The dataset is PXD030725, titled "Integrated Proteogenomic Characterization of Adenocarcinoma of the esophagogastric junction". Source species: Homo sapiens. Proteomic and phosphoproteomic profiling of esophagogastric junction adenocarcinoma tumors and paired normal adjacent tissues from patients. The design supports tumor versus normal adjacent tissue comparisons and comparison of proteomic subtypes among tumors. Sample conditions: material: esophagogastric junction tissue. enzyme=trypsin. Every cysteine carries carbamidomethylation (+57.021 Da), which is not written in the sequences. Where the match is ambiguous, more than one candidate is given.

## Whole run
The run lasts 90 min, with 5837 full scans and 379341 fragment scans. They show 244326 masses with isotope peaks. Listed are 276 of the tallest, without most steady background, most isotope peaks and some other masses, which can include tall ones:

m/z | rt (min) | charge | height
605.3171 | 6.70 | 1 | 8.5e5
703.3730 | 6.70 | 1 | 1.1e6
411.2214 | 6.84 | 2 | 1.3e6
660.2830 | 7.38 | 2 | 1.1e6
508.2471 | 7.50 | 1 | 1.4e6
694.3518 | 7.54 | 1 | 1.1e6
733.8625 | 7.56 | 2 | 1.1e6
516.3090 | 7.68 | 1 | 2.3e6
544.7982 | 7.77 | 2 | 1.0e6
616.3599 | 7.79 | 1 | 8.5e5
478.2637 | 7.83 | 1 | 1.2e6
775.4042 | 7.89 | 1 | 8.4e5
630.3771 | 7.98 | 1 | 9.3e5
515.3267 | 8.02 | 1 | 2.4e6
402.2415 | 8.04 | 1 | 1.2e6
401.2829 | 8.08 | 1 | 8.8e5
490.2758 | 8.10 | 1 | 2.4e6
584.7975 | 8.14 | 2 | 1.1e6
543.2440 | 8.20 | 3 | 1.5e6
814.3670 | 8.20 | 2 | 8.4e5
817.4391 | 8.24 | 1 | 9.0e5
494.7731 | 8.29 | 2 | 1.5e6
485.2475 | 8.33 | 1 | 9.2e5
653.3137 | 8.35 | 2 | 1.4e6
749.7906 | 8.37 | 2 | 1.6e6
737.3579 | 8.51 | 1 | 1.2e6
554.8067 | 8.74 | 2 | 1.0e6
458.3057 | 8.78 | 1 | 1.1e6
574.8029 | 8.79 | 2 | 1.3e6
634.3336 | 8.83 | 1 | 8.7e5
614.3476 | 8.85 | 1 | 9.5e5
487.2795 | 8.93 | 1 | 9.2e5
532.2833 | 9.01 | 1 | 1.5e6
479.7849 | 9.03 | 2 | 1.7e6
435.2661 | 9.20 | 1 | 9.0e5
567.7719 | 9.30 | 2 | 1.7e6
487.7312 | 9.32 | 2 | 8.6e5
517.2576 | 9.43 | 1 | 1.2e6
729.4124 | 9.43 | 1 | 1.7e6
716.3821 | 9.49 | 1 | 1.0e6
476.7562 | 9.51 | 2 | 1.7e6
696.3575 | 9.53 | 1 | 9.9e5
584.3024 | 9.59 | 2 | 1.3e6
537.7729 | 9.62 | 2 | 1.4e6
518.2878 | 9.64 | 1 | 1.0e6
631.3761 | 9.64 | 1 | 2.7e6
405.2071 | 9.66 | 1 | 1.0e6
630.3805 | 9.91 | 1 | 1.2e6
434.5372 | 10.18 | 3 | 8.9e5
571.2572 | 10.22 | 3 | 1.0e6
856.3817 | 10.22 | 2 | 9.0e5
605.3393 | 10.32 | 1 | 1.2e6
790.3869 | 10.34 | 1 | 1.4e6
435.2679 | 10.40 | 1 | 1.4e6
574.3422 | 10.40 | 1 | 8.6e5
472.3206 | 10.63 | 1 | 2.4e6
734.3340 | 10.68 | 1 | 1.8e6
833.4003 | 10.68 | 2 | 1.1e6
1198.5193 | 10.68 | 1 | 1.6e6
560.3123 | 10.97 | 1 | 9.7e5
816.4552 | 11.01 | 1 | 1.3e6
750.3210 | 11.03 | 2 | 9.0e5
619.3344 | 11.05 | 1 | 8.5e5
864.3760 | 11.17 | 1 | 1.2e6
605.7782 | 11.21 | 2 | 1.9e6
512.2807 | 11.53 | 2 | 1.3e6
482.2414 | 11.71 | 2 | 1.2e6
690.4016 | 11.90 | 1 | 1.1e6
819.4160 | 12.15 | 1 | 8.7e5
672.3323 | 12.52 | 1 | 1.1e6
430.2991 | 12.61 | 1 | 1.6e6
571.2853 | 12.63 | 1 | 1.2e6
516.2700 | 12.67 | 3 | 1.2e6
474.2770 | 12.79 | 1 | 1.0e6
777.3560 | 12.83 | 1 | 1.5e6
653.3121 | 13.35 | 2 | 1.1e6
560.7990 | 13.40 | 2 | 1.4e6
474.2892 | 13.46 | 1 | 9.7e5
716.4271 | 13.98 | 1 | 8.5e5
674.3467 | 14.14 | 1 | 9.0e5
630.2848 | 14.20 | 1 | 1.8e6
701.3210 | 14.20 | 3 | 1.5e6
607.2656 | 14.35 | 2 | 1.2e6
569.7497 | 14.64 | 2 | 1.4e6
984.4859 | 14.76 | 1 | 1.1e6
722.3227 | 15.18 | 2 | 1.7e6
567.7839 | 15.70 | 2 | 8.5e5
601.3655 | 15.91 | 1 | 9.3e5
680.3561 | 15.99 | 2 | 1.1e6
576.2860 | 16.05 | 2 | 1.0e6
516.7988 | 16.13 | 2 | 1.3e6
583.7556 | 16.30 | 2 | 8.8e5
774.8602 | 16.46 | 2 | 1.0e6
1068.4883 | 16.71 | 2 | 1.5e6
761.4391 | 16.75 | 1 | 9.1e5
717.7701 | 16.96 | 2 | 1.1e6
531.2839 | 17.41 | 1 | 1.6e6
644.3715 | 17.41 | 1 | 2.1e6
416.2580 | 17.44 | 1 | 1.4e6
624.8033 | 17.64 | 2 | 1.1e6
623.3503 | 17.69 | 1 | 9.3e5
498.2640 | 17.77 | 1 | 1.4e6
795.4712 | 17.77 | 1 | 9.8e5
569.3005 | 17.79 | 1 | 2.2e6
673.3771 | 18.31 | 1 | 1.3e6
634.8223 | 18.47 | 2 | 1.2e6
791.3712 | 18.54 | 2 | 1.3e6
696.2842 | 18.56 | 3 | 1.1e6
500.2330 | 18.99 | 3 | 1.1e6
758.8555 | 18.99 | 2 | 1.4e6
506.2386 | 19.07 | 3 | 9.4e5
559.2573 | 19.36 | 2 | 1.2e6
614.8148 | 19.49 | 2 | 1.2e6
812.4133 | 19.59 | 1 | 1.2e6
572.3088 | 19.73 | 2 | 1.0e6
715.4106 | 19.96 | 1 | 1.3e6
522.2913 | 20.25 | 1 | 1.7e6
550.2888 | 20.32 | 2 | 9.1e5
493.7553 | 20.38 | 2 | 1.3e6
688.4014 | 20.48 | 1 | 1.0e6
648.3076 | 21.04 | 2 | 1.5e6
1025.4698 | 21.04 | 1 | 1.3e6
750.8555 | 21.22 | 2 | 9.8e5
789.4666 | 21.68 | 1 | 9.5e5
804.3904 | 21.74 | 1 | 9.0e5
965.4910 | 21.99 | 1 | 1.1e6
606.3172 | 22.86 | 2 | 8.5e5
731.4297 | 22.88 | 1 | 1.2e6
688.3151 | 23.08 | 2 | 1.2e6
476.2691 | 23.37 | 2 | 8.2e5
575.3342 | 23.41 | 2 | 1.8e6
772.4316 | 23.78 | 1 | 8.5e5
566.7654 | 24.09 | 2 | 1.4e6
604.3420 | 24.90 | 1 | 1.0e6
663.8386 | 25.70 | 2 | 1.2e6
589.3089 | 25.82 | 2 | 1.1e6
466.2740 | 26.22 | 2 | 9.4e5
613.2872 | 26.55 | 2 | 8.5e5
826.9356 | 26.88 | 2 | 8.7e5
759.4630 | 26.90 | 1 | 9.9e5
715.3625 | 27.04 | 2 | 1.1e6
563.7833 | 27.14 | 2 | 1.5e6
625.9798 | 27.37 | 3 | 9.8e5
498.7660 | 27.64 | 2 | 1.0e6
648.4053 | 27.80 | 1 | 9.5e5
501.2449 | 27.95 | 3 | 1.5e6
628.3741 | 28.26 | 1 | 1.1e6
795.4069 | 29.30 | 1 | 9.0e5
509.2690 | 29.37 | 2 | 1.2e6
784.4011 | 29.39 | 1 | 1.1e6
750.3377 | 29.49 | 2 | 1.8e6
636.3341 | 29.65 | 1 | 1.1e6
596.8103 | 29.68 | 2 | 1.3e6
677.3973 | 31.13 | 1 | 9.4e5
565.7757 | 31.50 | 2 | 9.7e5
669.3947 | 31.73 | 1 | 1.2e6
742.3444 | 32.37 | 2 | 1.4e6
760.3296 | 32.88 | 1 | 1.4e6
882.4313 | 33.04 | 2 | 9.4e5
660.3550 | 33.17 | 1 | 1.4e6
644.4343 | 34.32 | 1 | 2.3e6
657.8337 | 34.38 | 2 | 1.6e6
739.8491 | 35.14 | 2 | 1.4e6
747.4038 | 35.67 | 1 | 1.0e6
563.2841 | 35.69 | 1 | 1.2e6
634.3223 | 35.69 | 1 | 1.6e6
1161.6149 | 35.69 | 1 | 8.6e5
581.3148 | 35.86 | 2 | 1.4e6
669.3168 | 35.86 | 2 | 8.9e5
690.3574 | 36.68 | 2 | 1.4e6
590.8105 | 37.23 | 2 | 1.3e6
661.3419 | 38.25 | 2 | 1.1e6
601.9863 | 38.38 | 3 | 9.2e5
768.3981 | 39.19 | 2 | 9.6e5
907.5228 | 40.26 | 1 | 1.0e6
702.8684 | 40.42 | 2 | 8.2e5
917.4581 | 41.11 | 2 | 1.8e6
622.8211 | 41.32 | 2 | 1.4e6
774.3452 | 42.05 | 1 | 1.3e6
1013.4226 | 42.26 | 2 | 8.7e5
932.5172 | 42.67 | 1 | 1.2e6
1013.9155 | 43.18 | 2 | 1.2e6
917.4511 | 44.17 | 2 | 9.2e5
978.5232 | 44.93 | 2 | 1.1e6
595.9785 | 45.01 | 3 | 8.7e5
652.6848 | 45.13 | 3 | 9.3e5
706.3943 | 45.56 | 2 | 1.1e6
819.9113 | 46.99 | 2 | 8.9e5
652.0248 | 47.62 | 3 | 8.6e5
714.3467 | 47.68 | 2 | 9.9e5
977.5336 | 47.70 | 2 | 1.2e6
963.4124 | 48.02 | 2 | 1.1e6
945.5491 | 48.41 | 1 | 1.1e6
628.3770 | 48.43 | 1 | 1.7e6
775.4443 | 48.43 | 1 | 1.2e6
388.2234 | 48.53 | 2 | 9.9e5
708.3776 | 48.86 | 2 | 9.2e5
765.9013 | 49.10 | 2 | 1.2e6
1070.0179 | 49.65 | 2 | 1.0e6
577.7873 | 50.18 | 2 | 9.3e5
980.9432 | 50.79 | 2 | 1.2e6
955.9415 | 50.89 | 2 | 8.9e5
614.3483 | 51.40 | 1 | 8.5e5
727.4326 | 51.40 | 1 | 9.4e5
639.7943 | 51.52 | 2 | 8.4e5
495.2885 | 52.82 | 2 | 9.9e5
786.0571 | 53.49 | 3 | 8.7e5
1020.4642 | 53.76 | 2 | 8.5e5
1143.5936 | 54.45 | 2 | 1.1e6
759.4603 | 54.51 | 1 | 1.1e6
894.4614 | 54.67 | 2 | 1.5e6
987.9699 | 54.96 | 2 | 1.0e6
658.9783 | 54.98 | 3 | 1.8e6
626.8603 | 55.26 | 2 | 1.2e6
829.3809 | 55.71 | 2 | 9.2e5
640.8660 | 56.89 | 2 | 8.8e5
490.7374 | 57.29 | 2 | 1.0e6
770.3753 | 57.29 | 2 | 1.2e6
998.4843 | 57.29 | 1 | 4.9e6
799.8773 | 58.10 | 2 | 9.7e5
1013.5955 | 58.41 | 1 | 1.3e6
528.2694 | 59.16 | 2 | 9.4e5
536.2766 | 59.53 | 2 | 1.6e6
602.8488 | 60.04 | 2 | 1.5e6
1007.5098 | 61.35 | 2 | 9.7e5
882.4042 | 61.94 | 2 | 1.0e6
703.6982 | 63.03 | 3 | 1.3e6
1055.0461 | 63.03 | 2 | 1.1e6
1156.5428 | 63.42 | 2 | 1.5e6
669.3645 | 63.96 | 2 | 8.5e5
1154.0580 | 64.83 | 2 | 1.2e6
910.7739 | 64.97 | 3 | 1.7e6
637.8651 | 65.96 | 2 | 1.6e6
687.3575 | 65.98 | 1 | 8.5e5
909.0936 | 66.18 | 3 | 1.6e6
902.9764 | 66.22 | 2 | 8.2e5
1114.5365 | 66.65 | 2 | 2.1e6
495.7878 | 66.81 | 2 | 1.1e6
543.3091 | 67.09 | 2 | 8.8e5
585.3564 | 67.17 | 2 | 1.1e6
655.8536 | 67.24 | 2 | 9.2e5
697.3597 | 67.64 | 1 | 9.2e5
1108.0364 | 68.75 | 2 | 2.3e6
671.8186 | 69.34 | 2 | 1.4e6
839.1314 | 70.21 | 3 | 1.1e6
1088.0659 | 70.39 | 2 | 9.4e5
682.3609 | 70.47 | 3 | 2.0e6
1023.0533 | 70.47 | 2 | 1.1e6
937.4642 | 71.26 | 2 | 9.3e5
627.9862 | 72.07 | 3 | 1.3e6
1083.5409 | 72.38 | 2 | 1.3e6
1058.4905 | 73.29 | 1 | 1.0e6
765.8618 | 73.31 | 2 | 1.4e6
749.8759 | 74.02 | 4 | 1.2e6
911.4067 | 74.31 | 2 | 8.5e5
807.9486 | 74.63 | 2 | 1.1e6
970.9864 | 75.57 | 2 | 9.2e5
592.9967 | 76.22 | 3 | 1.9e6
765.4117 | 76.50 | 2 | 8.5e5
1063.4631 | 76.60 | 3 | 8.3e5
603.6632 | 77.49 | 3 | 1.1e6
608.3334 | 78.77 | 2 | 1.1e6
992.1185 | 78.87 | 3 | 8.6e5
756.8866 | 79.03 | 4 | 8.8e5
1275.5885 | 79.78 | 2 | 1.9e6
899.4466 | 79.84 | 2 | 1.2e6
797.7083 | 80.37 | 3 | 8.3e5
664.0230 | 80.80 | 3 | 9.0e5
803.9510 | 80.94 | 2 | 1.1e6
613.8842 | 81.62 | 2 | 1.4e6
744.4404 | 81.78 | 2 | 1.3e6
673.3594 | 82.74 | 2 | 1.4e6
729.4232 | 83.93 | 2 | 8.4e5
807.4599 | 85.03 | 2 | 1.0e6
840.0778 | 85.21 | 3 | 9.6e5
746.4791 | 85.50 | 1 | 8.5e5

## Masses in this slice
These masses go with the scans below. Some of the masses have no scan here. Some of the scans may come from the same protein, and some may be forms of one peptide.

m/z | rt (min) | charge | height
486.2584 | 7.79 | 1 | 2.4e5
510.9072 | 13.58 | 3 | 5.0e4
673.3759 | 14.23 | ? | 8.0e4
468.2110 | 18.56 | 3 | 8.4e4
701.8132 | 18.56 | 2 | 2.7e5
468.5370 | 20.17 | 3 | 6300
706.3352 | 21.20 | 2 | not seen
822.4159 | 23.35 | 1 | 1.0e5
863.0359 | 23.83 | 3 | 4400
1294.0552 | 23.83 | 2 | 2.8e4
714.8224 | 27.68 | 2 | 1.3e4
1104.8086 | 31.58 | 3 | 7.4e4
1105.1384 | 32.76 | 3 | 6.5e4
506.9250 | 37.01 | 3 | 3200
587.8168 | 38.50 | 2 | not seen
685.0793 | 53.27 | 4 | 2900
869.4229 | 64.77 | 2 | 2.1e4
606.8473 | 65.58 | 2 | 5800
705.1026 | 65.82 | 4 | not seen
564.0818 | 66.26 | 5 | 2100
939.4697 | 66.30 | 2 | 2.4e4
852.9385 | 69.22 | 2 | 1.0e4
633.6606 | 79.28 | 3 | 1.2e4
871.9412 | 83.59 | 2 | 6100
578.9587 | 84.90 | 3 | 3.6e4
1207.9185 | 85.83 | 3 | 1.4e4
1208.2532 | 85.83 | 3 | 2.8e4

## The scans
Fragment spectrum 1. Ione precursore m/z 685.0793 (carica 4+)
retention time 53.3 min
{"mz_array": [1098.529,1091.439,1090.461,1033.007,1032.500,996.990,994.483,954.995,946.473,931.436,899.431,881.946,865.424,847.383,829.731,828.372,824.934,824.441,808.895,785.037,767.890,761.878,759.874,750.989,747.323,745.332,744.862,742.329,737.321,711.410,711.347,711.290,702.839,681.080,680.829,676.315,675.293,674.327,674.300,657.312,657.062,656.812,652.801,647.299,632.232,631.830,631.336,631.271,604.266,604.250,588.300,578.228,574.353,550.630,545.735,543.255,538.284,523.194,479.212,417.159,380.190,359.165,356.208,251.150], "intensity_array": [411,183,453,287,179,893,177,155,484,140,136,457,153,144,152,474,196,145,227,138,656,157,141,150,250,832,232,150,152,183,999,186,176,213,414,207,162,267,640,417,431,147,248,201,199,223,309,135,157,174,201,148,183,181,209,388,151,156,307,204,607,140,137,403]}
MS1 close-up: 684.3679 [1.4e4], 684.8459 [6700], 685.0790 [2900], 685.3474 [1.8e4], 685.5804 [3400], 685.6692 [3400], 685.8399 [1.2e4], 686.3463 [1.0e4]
Candidate peptides:
1) IHEYMATEDLICHLQGDHSVLQK - almost certain, 99%
Source protein: Filamin A-interacting protein 1-like (FILIP1L, Q4L180)
Ion assignments: 574.353 -> y5, 711.410 -> y6, 356.208 -> y6^2+, 631.336 -> y11^2+, 711.347 -> y12^2+, 767.890 -> y13^2+, 824.441 -> y14^2+, 881.946 -> y15^2+, 588.300 -> y15^3+, 946.473 -> y16^2+, 996.990 -> y17^2+, 1032.500 -> y18^2+, 829.731 -> y21^3+, 656.812 -> y22^4+, 251.150 -> b2, 380.190 -> b3, 543.255 -> b4, 674.300 -> b5, 745.332 -> b6, 1090.461 -> b9, 545.735 -> b9^2+, 676.315 -> b17^3+, 750.989 -> b19^3+, 994.483 -> y9-NH3, 702.839 -> y12-NH3^2+, 828.372 -> b7-H2O, 479.212 -> b8-H2O^2+, 680.829 -> prec-NH3^4+, 417.159 -> internal-ATED, 657.062 -> y22^4+ isotope, 657.312 -> y22^4+ 2nd isotope, 681.080 -> prec-NH3^4+ isotope, 1033.007 -> y18^2+ isotope

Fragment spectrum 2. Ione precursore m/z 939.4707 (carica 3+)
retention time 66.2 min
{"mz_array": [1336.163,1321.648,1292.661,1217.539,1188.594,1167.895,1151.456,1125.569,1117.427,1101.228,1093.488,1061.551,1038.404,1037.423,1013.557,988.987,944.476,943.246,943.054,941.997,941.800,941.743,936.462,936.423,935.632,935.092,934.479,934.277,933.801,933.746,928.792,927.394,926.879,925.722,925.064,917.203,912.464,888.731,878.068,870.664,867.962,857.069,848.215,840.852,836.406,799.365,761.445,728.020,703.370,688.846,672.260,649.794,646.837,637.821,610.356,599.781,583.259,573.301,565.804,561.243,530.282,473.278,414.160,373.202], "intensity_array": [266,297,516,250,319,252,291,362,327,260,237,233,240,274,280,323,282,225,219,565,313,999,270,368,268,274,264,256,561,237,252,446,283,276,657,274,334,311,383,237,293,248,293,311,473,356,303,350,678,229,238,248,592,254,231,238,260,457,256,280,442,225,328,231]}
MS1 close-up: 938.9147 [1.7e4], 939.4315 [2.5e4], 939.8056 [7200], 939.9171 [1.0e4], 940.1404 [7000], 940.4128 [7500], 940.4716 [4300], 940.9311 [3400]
Candidate peptides:
1) RKPVEGYDISFLITNFHTEQMYK - highly likely, 90%
Source protein: Actin-related protein 2/3 complex subunit 4 (ARPC4, P59998)
Ion assignments: 799.365 -> y6, 936.423 -> y7, 649.794 -> y10^2+, 836.406 -> y13^2+, 936.462 -> y15^2+, 610.356 -> b5, 573.301 -> b10^2+, 1292.661 -> b11, 646.837 -> b11^2+, 703.370 -> b12^2+, 1188.594 -> b20^2+, 1321.648 -> y22-H2O^2+, 637.821 -> b11-H2O^2+, 933.801 -> prec-NH3^3+

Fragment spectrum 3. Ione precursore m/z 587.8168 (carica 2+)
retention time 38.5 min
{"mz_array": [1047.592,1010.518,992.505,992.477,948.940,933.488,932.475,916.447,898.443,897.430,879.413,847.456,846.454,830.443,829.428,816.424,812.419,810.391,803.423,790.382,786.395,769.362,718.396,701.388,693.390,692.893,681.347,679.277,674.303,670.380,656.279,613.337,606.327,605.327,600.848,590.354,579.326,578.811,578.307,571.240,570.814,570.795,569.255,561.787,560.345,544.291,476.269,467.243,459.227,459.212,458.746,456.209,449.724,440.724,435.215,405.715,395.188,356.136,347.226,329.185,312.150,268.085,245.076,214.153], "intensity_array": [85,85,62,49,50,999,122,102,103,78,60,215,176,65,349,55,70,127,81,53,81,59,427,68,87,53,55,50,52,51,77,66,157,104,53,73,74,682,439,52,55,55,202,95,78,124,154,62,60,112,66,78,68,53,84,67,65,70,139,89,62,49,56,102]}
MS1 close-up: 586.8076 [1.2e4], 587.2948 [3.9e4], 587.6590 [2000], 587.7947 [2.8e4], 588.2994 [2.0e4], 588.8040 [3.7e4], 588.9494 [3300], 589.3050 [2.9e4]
Candidate peptides:
1) QLSQELESLK - almost certain, 99%
Source protein: Filamin A-interacting protein 1-like (FILIP1L, Q4L180)
Ion assignments: 347.226 -> y3, 476.269 -> y4, 718.396 -> y6, 846.454 -> y7, 933.488 -> y8, 467.243 -> y8^2+, 329.185 -> b3, 829.428 -> y7-NH3, 916.447 -> y8-NH3, 312.150 -> b3-NH3, 569.255 -> b5-NH3, 681.347 -> b6-H2O, 810.391 -> b7-H2O, 897.430 -> b8-H2O, 1010.518 -> b9-H2O, 214.153 -> a2, 578.811 -> prec-H2O^2+

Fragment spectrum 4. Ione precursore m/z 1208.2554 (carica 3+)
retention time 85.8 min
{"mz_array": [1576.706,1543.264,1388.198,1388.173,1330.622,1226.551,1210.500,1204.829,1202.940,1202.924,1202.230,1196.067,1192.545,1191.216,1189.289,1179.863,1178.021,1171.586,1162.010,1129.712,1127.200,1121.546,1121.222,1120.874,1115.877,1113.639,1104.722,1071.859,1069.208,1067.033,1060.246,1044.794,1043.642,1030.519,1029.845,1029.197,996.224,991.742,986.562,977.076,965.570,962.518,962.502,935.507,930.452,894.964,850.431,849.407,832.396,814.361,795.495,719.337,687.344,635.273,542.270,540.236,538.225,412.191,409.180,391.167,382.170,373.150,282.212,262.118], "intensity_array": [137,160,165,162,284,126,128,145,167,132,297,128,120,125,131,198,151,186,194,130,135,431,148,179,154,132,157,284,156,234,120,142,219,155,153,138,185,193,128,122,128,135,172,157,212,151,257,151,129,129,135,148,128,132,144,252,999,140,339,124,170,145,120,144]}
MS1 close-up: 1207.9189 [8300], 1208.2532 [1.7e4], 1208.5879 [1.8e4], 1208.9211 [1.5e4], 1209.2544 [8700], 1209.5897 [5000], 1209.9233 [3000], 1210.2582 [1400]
Candidate peptides: not identified

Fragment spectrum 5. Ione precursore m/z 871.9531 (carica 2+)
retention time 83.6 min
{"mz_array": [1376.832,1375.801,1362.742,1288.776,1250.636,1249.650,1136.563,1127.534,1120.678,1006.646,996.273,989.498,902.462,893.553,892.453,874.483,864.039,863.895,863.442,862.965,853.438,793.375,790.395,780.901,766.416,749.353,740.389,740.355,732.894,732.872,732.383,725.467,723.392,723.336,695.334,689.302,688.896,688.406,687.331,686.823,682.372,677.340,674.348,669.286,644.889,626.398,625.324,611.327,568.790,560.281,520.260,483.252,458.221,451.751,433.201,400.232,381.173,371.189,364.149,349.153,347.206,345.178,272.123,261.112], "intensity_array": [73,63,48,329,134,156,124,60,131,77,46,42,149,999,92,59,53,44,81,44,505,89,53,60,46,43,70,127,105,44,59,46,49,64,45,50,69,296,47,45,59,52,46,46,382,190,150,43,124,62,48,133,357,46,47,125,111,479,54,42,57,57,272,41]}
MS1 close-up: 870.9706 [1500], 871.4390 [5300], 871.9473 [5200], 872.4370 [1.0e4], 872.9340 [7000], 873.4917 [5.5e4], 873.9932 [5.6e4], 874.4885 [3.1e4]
Candidate peptides:
1) KPVEGYDISFLITNF - almost certain, 99%
Source protein: Actin-related protein 2/3 complex subunit 4 (ARPC4, P59998)
Ion assignments: 381.173 -> y3, 674.348 -> b6, 902.462 -> b8, 989.498 -> b9, 1136.563 -> b10, 568.790 -> b10^2+, 1249.650 -> b11, 625.324 -> b11^2+, 1362.742 -> b12, 732.383 -> b13^2+, 364.149 -> y3-NH3, 560.281 -> b10-NH3^2+, 723.392 -> b13-H2O^2+, 780.901 -> b14-NH3^2+, 862.965 -> prec-H2O^2+, 863.442 -> prec-NH3^2+

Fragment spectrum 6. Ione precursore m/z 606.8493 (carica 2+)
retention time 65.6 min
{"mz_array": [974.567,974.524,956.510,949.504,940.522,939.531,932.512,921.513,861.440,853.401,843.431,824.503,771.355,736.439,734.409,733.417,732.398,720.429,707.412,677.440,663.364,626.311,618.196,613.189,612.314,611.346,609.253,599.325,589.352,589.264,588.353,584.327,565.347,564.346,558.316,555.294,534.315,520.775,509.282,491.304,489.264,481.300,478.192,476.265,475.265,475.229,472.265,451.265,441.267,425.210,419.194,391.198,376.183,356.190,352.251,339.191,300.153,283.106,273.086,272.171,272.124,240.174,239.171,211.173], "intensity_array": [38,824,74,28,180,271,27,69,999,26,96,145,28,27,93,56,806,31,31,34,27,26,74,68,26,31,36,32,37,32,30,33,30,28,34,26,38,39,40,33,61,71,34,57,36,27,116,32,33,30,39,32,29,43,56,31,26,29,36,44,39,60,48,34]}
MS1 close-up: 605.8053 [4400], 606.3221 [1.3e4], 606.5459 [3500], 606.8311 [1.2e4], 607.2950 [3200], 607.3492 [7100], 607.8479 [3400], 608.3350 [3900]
Candidate peptides:
1) (+26.02)-VLIEGSINSVR - more likely than not, 80%
2) anything else - less likely, 20%
Source protein: Actin-related protein 2/3 complex subunit 4 (ARPC4, P59998), if the peptide is right
Ion assignments: 475.265 -> y4, 588.353 -> y5, 732.398 -> y7, 861.440 -> y8, 974.524 -> y9, 239.171 -> b2, 481.300 -> b4, 939.531 -> b9, 843.431 -> y8-H2O, 956.510 -> y9-H2O, 720.429 -> b7-H2O, 921.513 -> b9-H2O, 300.153 -> internal-IEG

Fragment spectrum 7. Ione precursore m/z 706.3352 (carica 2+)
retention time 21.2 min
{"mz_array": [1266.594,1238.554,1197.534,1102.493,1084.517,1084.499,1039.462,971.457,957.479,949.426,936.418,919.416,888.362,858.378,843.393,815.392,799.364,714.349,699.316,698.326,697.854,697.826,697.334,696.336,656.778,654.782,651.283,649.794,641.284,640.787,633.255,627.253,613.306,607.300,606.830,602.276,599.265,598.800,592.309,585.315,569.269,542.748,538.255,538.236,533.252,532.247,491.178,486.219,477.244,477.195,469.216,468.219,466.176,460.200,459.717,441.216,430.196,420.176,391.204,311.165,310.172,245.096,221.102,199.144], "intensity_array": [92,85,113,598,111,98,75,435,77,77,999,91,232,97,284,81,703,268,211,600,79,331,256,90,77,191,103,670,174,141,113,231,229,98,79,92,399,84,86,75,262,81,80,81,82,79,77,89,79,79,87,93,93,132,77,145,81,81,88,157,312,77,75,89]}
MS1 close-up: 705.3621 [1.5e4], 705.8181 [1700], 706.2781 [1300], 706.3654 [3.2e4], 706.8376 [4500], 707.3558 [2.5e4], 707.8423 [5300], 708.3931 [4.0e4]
Against scan 2, the neutral mass is about 1404.73 Da lighter. Recurring here: scan 2's y6, y7 and y10^2+.
Candidate peptides:
1) ITNFHTEQMYK - almost certain, 99%
Source protein: Actin-related protein 2/3 complex subunit 4 (ARPC4, P59998)
Ion assignments: 310.172 -> y2, 441.216 -> y3, 569.269 -> y4, 698.326 -> y5, 799.364 -> y6, 936.418 -> y7, 1197.534 -> y9, 599.265 -> y9^2+, 649.794 -> y10^2+, 613.306 -> b5, 714.349 -> b6, 843.393 -> b7, 971.457 -> b8, 1102.493 -> b9, 919.416 -> y7-NH3, 459.717 -> y7-H2O^2+, 460.200 -> y7-NH3^2+, 533.252 -> y8-H2O^2+, 640.787 -> y10-H2O^2+, 641.284 -> y10-NH3^2+, 311.165 -> b3-H2O, 696.336 -> b6-H2O, 1084.499 -> b9-H2O, 542.748 -> b9-H2O^2+, 585.315 -> a5, 697.334 -> prec-H2O^2+, 697.826 -> prec-NH3^2+

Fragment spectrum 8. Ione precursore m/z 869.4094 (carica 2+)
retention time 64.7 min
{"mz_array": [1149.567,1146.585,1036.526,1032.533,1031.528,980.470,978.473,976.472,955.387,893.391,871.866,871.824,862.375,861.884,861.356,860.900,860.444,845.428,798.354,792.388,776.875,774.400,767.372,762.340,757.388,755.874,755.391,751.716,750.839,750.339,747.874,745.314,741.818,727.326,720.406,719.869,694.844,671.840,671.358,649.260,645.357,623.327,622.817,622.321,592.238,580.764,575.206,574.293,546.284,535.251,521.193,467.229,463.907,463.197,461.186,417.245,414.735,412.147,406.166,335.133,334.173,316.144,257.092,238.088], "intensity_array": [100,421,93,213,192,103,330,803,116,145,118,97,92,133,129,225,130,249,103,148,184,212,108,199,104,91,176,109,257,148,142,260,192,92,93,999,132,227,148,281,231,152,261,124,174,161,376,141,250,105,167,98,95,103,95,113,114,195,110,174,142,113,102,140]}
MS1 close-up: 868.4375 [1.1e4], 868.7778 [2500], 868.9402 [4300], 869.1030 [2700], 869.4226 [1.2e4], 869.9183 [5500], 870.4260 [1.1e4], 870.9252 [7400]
Candidate peptides:
1) GEYGNAGIMAEVEELR - almost certain, 99%
Source protein: Filamin A-interacting protein 1-like (FILIP1L, Q4L180)
Ion assignments: 417.245 -> y3, 546.284 -> y4, 645.357 -> y5, 774.400 -> y6, 845.428 -> y7, 976.472 -> y8, 1146.585 -> y10, 694.844 -> y13^2+, 521.193 -> b5, 592.238 -> b6, 649.260 -> b7, 762.340 -> b8, 893.391 -> b9, 767.372 -> y14-H2O^2+, 575.206 -> b6-NH3, 745.314 -> b8-NH3, 860.900 -> prec-NH3^2+, 335.133 -> internal-YGN

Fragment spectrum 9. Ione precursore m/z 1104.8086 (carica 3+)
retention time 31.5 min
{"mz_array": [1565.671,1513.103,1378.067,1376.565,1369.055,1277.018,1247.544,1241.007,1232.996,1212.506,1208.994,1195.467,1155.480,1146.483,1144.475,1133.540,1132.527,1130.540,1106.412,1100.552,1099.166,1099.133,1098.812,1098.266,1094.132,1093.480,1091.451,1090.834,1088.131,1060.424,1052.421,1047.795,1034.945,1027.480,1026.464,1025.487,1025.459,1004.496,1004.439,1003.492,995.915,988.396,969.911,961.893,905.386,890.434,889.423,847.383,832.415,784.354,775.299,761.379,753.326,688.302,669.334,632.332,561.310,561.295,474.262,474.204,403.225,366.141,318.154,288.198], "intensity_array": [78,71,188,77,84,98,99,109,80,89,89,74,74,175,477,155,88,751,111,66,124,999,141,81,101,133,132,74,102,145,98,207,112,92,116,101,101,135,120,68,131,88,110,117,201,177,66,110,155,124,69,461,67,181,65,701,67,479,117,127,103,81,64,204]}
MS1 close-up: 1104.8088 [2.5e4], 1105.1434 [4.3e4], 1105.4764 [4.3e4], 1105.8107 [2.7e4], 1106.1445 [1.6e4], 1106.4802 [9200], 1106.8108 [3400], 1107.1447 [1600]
Candidate peptides:
1) TAMSTPHVAEPAENEQDEQDENGAEASADLR - almost certain, 99%
Source protein: Moesin (MSN, P26038)
Ion assignments: 288.198 -> y2, 403.225 -> y3, 474.262 -> y4, 561.295 -> y5, 632.332 -> y6, 761.379 -> y7, 832.415 -> y8, 889.423 -> y9, 1003.492 -> y10, 1132.527 -> y11, 1247.544 -> y12, 688.302 -> y13^2+, 995.915 -> y18^2+, 1060.424 -> y19^2+, 1144.475 -> y21^2+, 1208.994 -> y22^2+, 1025.459 -> b10, 1565.671 -> b15, 847.383 -> b16^2+, 1155.480 -> b21^2+, 1212.506 -> b22^2+, 1241.007 -> b23^2+, 1376.565 -> b26^2+, 1513.103 -> b29^2+, 474.204 -> b5-H2O, 1146.483 -> b21-H2O^2+, 1098.812 -> prec-H2O^3+, 1099.133 -> prec-NH3^3+, 1026.464 -> b10 isotope

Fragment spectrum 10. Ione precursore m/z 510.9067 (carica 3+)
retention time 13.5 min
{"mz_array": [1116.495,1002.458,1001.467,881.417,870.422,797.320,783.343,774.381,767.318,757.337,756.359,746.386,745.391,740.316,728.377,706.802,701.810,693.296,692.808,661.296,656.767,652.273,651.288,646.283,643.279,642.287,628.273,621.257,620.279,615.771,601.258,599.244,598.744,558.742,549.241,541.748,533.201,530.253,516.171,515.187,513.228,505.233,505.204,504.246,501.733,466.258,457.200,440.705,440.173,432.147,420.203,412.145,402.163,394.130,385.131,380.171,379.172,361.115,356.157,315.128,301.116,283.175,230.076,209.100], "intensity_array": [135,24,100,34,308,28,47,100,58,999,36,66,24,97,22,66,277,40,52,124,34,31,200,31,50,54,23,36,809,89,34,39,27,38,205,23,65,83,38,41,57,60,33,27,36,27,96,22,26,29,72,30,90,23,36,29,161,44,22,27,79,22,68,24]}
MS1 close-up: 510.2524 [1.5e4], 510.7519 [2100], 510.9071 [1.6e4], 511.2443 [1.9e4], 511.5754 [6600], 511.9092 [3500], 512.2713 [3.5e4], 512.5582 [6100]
Candidate peptides:
1) KTANDMIHAENMR - almost certain, 99%
Source protein: Moesin (MSN, P26038)
Ion assignments: 420.203 -> y3, 549.241 -> y4, 620.279 -> y5, 757.337 -> y6, 379.172 -> y6^2+, 870.422 -> y7, 1001.467 -> y8, 1116.495 -> y9, 558.742 -> y9^2+, 615.771 -> y10^2+, 651.288 -> y11^2+, 701.810 -> y12^2+, 530.253 -> b5, 661.296 -> b6, 774.381 -> b7, 740.316 -> y6-NH3, 642.287 -> y11-H2O^2+, 692.808 -> y12-H2O^2+, 693.296 -> y12-NH3^2+, 283.175 -> b3-H2O, 513.228 -> b5-NH3, 643.279 -> b6-H2O, 756.359 -> b7-H2O, 746.386 -> a7, 505.233 -> prec-NH3^3+, 230.076 -> internal-ND, 301.116 -> internal-AND, 315.128 -> internal-AEN, 361.115 -> internal-NDM, 402.163 -> internal-TAND

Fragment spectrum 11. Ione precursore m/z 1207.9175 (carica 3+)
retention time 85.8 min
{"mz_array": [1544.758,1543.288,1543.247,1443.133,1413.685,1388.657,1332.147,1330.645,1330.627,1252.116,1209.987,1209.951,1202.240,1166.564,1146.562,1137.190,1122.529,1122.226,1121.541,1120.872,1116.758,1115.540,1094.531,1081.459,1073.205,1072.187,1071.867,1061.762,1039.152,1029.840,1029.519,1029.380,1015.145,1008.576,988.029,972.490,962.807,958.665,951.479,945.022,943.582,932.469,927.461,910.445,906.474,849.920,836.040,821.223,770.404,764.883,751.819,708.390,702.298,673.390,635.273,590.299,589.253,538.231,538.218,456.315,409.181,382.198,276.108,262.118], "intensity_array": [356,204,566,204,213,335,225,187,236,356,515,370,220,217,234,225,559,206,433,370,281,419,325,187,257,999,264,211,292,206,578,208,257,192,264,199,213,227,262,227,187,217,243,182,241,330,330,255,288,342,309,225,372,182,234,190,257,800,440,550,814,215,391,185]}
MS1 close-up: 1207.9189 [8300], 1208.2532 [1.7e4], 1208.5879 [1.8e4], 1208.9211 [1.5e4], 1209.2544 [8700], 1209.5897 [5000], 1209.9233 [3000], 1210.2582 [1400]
Candidate peptides:
1) NFFEPTLLCNVTQDMLCTHEETFGPLAPVIK - highly likely, 90%
Source protein: Succinate-semialdehyde dehydrogenase, mitochondrial (ALDH5A1, P51649)
Ion assignments: 456.315 -> y4, 849.920 -> y15^2+, 906.474 -> y16^2+, 1029.519 -> y18^2+, 1330.627 -> y23^2+, 262.118 -> b2, 409.181 -> b3, 538.231 -> b4, 635.273 -> b5, 1122.529 -> b9, 1443.133 -> b24^2+, 1094.531 -> a9, 1202.240 -> prec-NH3^3+

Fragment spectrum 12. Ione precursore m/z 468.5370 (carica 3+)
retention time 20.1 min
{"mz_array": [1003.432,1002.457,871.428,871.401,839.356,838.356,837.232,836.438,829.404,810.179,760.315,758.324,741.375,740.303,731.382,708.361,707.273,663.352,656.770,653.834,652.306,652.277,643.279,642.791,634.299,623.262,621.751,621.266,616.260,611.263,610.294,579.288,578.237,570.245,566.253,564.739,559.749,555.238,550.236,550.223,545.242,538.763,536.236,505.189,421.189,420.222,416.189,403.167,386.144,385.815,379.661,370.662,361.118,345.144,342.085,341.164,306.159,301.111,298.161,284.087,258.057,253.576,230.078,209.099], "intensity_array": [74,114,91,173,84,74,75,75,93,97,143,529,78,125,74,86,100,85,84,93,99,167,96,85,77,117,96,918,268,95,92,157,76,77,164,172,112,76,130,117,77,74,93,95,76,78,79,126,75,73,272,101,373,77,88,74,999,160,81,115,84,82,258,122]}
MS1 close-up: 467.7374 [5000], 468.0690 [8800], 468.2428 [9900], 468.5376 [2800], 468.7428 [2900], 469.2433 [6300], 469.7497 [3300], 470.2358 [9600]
Candidate peptides:
1) TANDMIHAEN(+0.98)MR - almost certain, 99%
Source protein: Moesin (MSN, P26038)
Ion assignments: 306.159 -> y2, 421.189 -> y3, 550.223 -> y4, 621.266 -> y5, 758.324 -> y6, 379.661 -> y6^2+, 871.401 -> y7, 1002.457 -> y8, 616.260 -> y10^2+, 740.303 -> y6-H2O, 370.662 -> y6-H2O^2+, 550.236 -> y9-H2O^2+, 643.279 -> y11-NH3^2+, 230.078 -> internal-ND, 361.118 -> internal-NDM

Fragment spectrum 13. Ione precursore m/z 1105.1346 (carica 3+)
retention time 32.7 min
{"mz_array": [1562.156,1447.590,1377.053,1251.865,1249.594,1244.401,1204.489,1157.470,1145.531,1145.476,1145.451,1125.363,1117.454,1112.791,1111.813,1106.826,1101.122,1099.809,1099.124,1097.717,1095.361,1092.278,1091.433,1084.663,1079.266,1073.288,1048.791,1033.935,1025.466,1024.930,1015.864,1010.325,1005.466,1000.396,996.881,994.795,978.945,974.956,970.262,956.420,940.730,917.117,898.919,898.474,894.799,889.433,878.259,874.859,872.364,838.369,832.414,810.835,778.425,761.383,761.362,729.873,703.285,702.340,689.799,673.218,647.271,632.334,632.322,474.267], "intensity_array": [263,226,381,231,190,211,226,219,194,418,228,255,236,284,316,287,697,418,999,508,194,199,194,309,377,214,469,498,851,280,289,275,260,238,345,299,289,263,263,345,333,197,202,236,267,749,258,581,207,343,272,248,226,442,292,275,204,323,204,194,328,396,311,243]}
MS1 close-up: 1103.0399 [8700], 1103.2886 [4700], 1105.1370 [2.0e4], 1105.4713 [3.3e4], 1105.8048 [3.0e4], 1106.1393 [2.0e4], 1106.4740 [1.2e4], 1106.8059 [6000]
Candidate peptides:
1) TAMSTPHVAEPAENEQDEQDEN(+0.98)GAEASADLR - about even, 40%
2) TAMSTPHVAEPAEN(+0.98)EQDEQDENGAEASADLR - less likely, 30%
3) TAMSTPHVAEPAENEQ(+0.98)DEQDENGAEASADLR - less likely, 10%
4) TAMSTPHVAEPAENEQDEQ(+0.98)DENGAEASADLR - less likely, 5%
5) anything else - less likely, 15%
Source protein: Moesin (MSN, P26038)
Ion assignments, taking the likeliest candidate: 474.267 -> y4, 632.334 -> y6, 761.383 -> y7, 832.414 -> y8, 889.433 -> y9, 810.835 -> y15^2+, 874.859 -> y16^2+, 1025.466 -> b10, 1377.053 -> b26^2+, 1562.156 -> y29-H2O^2+, 838.369 -> b16-H2O^2+, 1024.930 -> b19-NH3^2+, 1204.489 -> b22-NH3^2+, 1447.590 -> b28-NH3^2+, 1099.124 -> prec-H2O^3+

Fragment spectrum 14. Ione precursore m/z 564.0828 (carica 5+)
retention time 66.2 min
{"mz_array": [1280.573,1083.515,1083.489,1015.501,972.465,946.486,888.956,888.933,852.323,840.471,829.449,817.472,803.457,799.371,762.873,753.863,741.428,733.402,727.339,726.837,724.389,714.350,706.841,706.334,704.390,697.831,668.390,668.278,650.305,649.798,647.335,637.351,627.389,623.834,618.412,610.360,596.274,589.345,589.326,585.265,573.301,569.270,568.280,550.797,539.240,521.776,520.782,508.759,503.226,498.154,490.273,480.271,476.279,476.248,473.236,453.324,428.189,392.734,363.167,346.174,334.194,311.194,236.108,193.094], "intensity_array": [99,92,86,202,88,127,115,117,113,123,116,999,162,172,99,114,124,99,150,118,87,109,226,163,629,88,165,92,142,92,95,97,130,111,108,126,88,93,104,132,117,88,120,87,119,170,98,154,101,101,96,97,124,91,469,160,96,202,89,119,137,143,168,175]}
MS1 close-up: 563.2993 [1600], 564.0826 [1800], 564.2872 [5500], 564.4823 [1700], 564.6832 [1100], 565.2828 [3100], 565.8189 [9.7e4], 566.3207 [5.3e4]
The same neutral mass as scan 2, at another charge and at about the same time. The peaks in common include scan 2's b5, b10^2+, y6 and y10^2+.
Candidate peptides:
1) RKPVEGYDISFLITNFHTEQMYK - highly likely, 90%
Source protein: Actin-related protein 2/3 complex subunit 4 (ARPC4, P59998)
Ion assignments: 569.270 -> y4, 799.371 -> y6, 1083.489 -> y8, 649.798 -> y10^2+, 706.334 -> y11^2+, 762.873 -> y12^2+, 610.360 -> b5, 334.194 -> b6^2+, 473.236 -> b8^2+, 573.301 -> b10^2+, 1280.573 -> y10-H2O, 697.831 -> y11-NH3^2+, 753.863 -> y12-H2O^2+, 520.782 -> b9-H2O^2+, 476.248 -> internal-ITNF, 650.305 -> y10^2+ isotope, 706.841 -> y11^2+ isotope

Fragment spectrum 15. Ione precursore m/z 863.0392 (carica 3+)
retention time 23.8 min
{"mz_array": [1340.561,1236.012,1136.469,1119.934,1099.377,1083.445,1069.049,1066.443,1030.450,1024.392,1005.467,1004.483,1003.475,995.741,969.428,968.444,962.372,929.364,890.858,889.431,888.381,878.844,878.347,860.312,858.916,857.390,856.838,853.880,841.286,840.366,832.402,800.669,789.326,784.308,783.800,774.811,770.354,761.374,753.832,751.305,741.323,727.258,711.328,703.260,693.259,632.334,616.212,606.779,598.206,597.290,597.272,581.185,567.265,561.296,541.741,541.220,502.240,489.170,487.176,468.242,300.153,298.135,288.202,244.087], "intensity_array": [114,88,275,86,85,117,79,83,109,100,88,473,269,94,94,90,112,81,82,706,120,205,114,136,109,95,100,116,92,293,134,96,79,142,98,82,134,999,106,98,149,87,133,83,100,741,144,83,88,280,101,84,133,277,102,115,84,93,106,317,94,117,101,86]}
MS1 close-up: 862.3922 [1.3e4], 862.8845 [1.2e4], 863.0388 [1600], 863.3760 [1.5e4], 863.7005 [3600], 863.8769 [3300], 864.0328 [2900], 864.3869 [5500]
Against scan 9, this peptide measures about 725.31 Da lighter. The peaks in common include scan 9's y2, y5, y6, y7, y8, y9 and y10. Moved by the same mass: scan 9's b10 to 300.153 (b3 here), b15 to 840.366 (b8 here).
Candidate peptides:
1) VAEPAENEQDEQDENGAEASADLR - almost certain, 99%
Source protein: Moesin (MSN, P26038)
Ion assignments: 288.202 -> y2, 561.296 -> y5, 632.334 -> y6, 761.374 -> y7, 832.402 -> y8, 889.431 -> y9, 1003.475 -> y10, 502.240 -> y10^2+, 300.153 -> b3, 468.242 -> b5, 597.290 -> b6, 711.328 -> b7, 840.366 -> b8, 1083.445 -> b10, 1340.561 -> b12, 1236.012 -> y23-NH3^2+, 1066.443 -> b10-NH3, 487.176 -> internal-NEQD, 541.220 -> internal-PAENE

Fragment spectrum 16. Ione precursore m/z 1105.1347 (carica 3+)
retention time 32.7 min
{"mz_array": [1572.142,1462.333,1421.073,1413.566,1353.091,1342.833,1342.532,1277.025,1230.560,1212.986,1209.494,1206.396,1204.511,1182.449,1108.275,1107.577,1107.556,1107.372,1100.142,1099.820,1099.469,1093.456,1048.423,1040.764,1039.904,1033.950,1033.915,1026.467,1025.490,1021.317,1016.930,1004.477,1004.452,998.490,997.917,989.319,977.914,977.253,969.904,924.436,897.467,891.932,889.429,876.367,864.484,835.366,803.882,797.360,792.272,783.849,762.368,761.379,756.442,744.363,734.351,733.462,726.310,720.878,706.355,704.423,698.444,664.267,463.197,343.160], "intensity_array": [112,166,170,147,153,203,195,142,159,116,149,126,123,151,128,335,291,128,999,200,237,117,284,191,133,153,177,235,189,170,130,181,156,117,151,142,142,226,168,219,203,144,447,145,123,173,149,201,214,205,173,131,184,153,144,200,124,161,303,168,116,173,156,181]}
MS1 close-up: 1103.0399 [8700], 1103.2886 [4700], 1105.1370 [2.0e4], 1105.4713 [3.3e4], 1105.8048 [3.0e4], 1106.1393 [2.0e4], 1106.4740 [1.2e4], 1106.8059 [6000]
Candidate peptides:
1) TAMSTPHVAEPAENEQDEQDEN(+0.98)GAEASADLR - about even, 40%
2) anything else - about even, 60%
Source protein: Moesin (MSN, P26038), if the peptide is right
Ion assignments: 761.379 -> y7, 889.429 -> y9, 1004.477 -> y10, 1209.494 -> y22^2+, 726.310 -> b7, 1025.490 -> b10, 1212.986 -> b22^2+, 1277.025 -> b24^2+, 744.363 -> y7-NH3, 1099.469 -> prec-NH3^3+

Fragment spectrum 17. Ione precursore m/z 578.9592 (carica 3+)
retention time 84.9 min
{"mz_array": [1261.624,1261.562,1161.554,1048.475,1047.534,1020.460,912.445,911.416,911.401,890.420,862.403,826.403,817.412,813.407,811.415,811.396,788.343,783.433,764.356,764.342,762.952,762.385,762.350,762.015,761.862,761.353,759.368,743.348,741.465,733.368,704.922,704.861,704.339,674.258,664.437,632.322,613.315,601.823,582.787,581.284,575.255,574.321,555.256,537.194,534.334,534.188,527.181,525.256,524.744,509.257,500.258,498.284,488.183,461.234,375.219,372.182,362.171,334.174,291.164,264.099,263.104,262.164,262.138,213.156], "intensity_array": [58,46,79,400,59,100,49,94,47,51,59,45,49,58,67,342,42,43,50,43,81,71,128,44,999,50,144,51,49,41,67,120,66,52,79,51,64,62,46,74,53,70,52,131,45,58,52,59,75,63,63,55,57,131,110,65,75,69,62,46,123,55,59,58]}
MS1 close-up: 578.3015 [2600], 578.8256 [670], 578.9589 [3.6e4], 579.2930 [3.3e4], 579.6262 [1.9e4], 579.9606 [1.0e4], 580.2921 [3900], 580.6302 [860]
Candidate peptides:
1) LVDFVIHFMEEIDK - almost certain, 99%
Source protein: Actin-related protein 2/3 complex subunit 4 (ARPC4, P59998)
Ion assignments: 262.138 -> y2, 375.219 -> y3, 764.356 -> y6, 911.416 -> y7, 1048.475 -> y8, 524.744 -> y8^2+, 1161.554 -> y9, 581.284 -> y9^2+, 704.339 -> y11^2+, 761.862 -> y12^2+, 811.396 -> y13^2+, 213.156 -> b2, 574.321 -> b5, 263.104 -> internal-DF, 362.171 -> internal-VDF, 461.234 -> internal-VDFV

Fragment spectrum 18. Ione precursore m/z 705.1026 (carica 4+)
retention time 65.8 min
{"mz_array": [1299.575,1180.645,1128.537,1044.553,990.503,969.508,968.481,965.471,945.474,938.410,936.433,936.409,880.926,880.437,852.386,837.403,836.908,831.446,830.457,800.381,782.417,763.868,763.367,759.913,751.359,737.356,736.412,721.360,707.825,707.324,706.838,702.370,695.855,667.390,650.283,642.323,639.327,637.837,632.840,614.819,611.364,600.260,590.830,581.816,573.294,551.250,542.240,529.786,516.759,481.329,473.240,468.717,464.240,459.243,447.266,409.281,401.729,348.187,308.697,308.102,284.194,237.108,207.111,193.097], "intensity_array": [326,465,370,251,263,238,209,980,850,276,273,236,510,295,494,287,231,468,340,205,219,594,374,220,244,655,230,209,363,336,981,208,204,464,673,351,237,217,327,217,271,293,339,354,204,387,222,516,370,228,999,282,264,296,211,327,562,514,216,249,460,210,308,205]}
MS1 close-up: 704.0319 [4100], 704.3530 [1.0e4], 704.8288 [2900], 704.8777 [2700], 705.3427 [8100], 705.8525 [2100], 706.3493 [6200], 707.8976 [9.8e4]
Compared with scan 2, the neutral mass is about 0.99 Da heavier. The peaks in common include scan 2's b10^2+ and y7. Moved by the same mass, divided by the ion's charge: that scan's y10^2+ to 650.283, y13^2+ to 836.908.
Candidate peptides:
1) RKPVEGYDISFLITN(+0.98)FHTEQMYK - highly likely, 95%
Source protein: Actin-related protein 2/3 complex subunit 4 (ARPC4, P59998)
Ion assignments: 936.433 -> y7, 468.717 -> y7^2+, 542.240 -> y8^2+, 1299.575 -> y10, 650.283 -> y10^2+, 706.838 -> y11^2+, 763.367 -> y12^2+, 836.908 -> y13^2+, 880.437 -> y14^2+, 481.329 -> b4, 667.390 -> b6, 830.457 -> b7, 945.474 -> b8, 473.240 -> b8^2+, 529.786 -> b9^2+, 573.294 -> b10^2+, 759.913 -> b13^2+, 464.240 -> b8-H2O^2+, 637.837 -> b11-H2O^2+, 763.868 -> y12^2+ isotope, 837.403 -> y13^2+ isotope

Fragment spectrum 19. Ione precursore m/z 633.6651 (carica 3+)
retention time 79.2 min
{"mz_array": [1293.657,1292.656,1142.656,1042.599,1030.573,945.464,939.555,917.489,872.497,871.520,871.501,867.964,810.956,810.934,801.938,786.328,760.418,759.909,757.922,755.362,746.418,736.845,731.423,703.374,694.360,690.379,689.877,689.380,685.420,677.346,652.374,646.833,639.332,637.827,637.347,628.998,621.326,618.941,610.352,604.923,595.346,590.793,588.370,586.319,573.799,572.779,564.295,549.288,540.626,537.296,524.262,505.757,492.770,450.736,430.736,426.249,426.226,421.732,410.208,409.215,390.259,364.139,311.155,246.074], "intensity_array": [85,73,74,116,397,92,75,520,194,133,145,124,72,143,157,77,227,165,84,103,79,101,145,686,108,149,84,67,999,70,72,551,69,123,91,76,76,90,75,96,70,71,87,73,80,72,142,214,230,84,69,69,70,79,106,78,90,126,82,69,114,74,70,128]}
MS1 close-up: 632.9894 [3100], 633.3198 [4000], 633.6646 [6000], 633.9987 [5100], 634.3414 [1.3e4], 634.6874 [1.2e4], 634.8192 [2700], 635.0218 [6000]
Candidate peptides:
1) RKPVEGYDISFLITNF - about even, 50%
2) anything else - about even, 50%
Source protein: Actin-related protein 2/3 complex subunit 4 (ARPC4, P59998), if the peptide is right
Ion assignments: 945.464 -> b8, 1292.656 -> b11, 646.833 -> b11^2+, 703.374 -> b12^2+, 759.909 -> b13^2+, 564.295 -> b10-H2O^2+, 637.827 -> b11-H2O^2+, 694.360 -> b12-H2O^2+, 801.938 -> b14-NH3^2+, 1293.657 -> b11 isotope

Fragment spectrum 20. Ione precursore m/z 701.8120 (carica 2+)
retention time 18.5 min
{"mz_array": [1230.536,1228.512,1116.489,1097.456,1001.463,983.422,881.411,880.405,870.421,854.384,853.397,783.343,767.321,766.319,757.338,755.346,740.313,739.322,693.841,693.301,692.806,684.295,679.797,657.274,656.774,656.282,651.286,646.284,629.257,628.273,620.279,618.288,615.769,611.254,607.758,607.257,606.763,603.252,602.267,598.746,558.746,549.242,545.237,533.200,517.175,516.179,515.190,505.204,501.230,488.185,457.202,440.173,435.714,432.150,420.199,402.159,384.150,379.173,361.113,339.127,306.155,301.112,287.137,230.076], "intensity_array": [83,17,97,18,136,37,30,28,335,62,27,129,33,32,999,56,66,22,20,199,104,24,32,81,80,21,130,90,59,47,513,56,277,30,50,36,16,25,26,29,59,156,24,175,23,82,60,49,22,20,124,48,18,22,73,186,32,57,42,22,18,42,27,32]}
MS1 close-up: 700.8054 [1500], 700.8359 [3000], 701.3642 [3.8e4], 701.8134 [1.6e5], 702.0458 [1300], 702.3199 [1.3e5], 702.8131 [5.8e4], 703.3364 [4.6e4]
Relative to scan 12, the neutral mass is about 0.98 Da lighter. The peaks in common include that scan's y2. Moved by the same mass, divided by the ion's charge: scan 12's y3 to 420.199, y4 to 549.242, y5 to 620.279, y6 to 757.338, y6^2+ to 379.173.
Candidate peptides:
1) TANDMIHAENMR - almost certain, 99%
Source protein: Moesin (MSN, P26038)
Ion assignments: 306.155 -> y2, 420.199 -> y3, 549.242 -> y4, 620.279 -> y5, 757.338 -> y6, 379.173 -> y6^2+, 870.421 -> y7, 435.714 -> y7^2+, 1001.463 -> y8, 501.230 -> y8^2+, 1116.489 -> y9, 558.746 -> y9^2+, 1230.536 -> y10, 615.769 -> y10^2+, 651.286 -> y11^2+, 287.137 -> b3, 402.159 -> b4, 533.200 -> b5, 646.284 -> b6, 783.343 -> b7, 854.384 -> b8, 983.422 -> b9, 1097.456 -> b10, 1228.512 -> b11, 602.267 -> y5-H2O, 603.252 -> y5-NH3, 739.322 -> y6-H2O, 740.313 -> y6-NH3, 853.397 -> y7-NH3, 606.763 -> y10-H2O^2+, 607.257 -> y10-NH3^2+, 384.150 -> b4-H2O, 515.190 -> b5-H2O, 516.179 -> b5-NH3, 628.273 -> b6-H2O, 629.257 -> b6-NH3, 766.319 -> b7-NH3, 505.204 -> a5, 618.288 -> a6, 755.346 -> a7, 692.806 -> prec-H2O^2+, 693.301 -> prec-NH3^2+, 230.076 -> internal-ND, 301.112 -> internal-AND, 361.113 -> internal-NDM, 432.150 -> internal-ANDM, 607.758 -> y10-NH3^2+ isotope

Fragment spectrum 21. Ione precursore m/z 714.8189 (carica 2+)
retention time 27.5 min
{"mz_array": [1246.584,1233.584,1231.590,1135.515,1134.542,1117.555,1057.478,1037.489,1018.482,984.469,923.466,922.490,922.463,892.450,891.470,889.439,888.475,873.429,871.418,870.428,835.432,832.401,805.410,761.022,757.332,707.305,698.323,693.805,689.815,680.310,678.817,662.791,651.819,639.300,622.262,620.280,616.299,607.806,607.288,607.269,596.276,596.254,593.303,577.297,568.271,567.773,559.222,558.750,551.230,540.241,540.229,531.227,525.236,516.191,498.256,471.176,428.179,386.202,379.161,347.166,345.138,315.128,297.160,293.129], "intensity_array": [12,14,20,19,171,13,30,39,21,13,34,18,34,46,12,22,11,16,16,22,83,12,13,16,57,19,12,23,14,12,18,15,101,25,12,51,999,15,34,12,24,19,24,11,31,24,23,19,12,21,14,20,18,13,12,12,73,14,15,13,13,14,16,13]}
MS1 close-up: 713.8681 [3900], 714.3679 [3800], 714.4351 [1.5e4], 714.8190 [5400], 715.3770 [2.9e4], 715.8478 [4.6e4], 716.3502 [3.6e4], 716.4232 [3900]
Candidate peptides:
1) (+26.02)-TANDMIHAENMR - less likely, 35%
2) anything else - more likely than not, 65%
Source protein: Moesin (MSN, P26038), if the peptide is right
Ion assignments: 620.280 -> y5, 757.332 -> y6, 870.428 -> y7, 558.750 -> y9^2+, 428.179 -> b4, 559.222 -> b5, 531.227 -> y4-H2O, 607.269 -> y10-NH3^2+

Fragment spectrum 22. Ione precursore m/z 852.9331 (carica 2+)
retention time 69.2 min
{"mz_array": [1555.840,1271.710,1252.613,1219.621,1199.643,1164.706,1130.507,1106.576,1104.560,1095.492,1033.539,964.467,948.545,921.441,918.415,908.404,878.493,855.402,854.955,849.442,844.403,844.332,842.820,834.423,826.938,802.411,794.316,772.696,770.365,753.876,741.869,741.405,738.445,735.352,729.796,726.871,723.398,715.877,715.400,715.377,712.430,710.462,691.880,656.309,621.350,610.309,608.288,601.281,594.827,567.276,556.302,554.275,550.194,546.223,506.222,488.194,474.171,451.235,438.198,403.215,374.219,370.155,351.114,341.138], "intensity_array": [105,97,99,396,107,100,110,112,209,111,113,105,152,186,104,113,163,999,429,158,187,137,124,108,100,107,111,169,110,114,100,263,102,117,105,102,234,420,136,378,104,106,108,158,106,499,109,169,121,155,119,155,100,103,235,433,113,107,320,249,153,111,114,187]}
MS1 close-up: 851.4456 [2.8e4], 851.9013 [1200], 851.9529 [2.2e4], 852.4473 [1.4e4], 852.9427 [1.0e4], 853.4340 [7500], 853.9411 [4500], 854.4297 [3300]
Candidate peptides: unknown

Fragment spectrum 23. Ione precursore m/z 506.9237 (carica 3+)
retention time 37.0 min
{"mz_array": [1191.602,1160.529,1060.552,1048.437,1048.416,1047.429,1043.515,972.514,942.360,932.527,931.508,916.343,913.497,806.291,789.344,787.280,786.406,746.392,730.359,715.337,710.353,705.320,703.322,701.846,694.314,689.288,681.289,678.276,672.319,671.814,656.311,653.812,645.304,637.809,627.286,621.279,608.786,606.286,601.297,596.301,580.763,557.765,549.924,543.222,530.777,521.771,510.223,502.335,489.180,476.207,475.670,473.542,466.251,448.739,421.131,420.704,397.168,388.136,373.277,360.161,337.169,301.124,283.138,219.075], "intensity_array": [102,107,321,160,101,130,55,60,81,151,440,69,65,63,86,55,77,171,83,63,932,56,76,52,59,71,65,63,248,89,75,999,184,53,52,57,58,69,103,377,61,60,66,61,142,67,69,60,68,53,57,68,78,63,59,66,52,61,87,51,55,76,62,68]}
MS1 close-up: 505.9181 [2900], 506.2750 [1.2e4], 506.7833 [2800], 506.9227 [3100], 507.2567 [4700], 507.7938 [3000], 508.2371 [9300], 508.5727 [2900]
Candidate peptides:
1) VLDMEGKDEELIK - almost certain, 99%
Source protein: Filamin A-interacting protein 1-like (FILIP1L, Q4L180)
Ion assignments: 373.277 -> y3, 746.392 -> y6, 931.508 -> y8, 466.251 -> y8^2+, 1060.552 -> y9, 530.777 -> y9^2+, 1191.602 -> y10, 596.301 -> y10^2+, 653.812 -> y11^2+, 710.353 -> y12^2+, 913.497 -> y8-H2O, 1043.515 -> y9-NH3, 521.771 -> y9-H2O^2+, 645.304 -> y11-NH3^2+, 701.846 -> y12-NH3^2+, 627.286 -> b6-H2O, 621.279 -> b11-H2O^2+, 360.161 -> internal-LDM

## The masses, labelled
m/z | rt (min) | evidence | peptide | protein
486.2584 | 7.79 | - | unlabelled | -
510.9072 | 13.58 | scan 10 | KTANDMIHAENMR | MSN
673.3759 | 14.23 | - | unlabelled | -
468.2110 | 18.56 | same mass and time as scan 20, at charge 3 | TANDMIHAENMR | MSN
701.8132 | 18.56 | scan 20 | TANDMIHAENMR | MSN
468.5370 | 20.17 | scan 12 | TANDMIHAEN(+0.98)MR | MSN
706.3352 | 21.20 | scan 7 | ITNFHTEQMYK | ARPC4
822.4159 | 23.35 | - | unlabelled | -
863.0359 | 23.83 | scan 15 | VAEPAENEQDEQDENGAEASADLR | MSN
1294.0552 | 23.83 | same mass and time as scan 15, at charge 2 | VAEPAENEQDEQDENGAEASADLR | MSN
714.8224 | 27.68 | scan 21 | (+26.02)-TANDMIHAENMR (only a guess) | MSN, if the peptide is right
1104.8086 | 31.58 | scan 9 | TAMSTPHVAEPAENEQDEQDENGAEASADLR | MSN
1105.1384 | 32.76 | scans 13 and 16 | TAMSTPHVAEPAENEQDEQDEN(+0.98)GAEASADLR (only a guess) | MSN, if the peptide is right
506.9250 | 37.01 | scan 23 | VLDMEGKDEELIK | FILIP1L
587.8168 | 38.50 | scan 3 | QLSQELESLK | FILIP1L
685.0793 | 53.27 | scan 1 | IHEYMATEDLICHLQGDHSVLQK | FILIP1L
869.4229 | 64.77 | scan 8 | GEYGNAGIMAEVEELR | FILIP1L
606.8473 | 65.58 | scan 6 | (+26.02)-VLIEGSINSVR (uncertain) | ARPC4, if the peptide is right
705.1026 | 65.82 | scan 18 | RKPVEGYDISFLITN(+0.98)FHTEQMYK | ARPC4
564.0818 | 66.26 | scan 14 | RKPVEGYDISFLITNFHTEQMYK | ARPC4
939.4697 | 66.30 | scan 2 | RKPVEGYDISFLITNFHTEQMYK | ARPC4
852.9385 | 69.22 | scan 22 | unlabelled | -
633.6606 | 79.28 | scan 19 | RKPVEGYDISFLITNF (only a guess) | ARPC4, if the peptide is right
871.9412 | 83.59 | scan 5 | KPVEGYDISFLITNF | ARPC4
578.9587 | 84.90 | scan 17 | LVDFVIHFMEEIDK | ARPC4
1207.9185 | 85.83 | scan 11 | NFFEPTLLCNVTQDMLCTHEETFGPLAPVIK | ALDH5A1
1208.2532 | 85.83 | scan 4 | unlabelled | -

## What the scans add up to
- Scans 1, 3, 8 and 23: 4 peptides of Filamin A-interacting protein 1-like (FILIP1L, Q4L180). These scans cover residues 361-376, 379-391, 457-466 and 726-748 of its 1135 residues.
- Scans 2, 5, 7, 14, 17 and 18: 4 peptides of Actin-related protein 2/3 complex subunit 4 (ARPC4, P59998). These scans cover residues 106-128 and 131-144 of its 168 residues. Scans 6 and 19 may belong here too.
- Scans 9, 10, 12, 13, 15 and 20: 4 peptides of Moesin (MSN, P26038). These scans cover residues 465-495 and 538-550 of its 577 residues. Scans 16 and 21 may belong here too.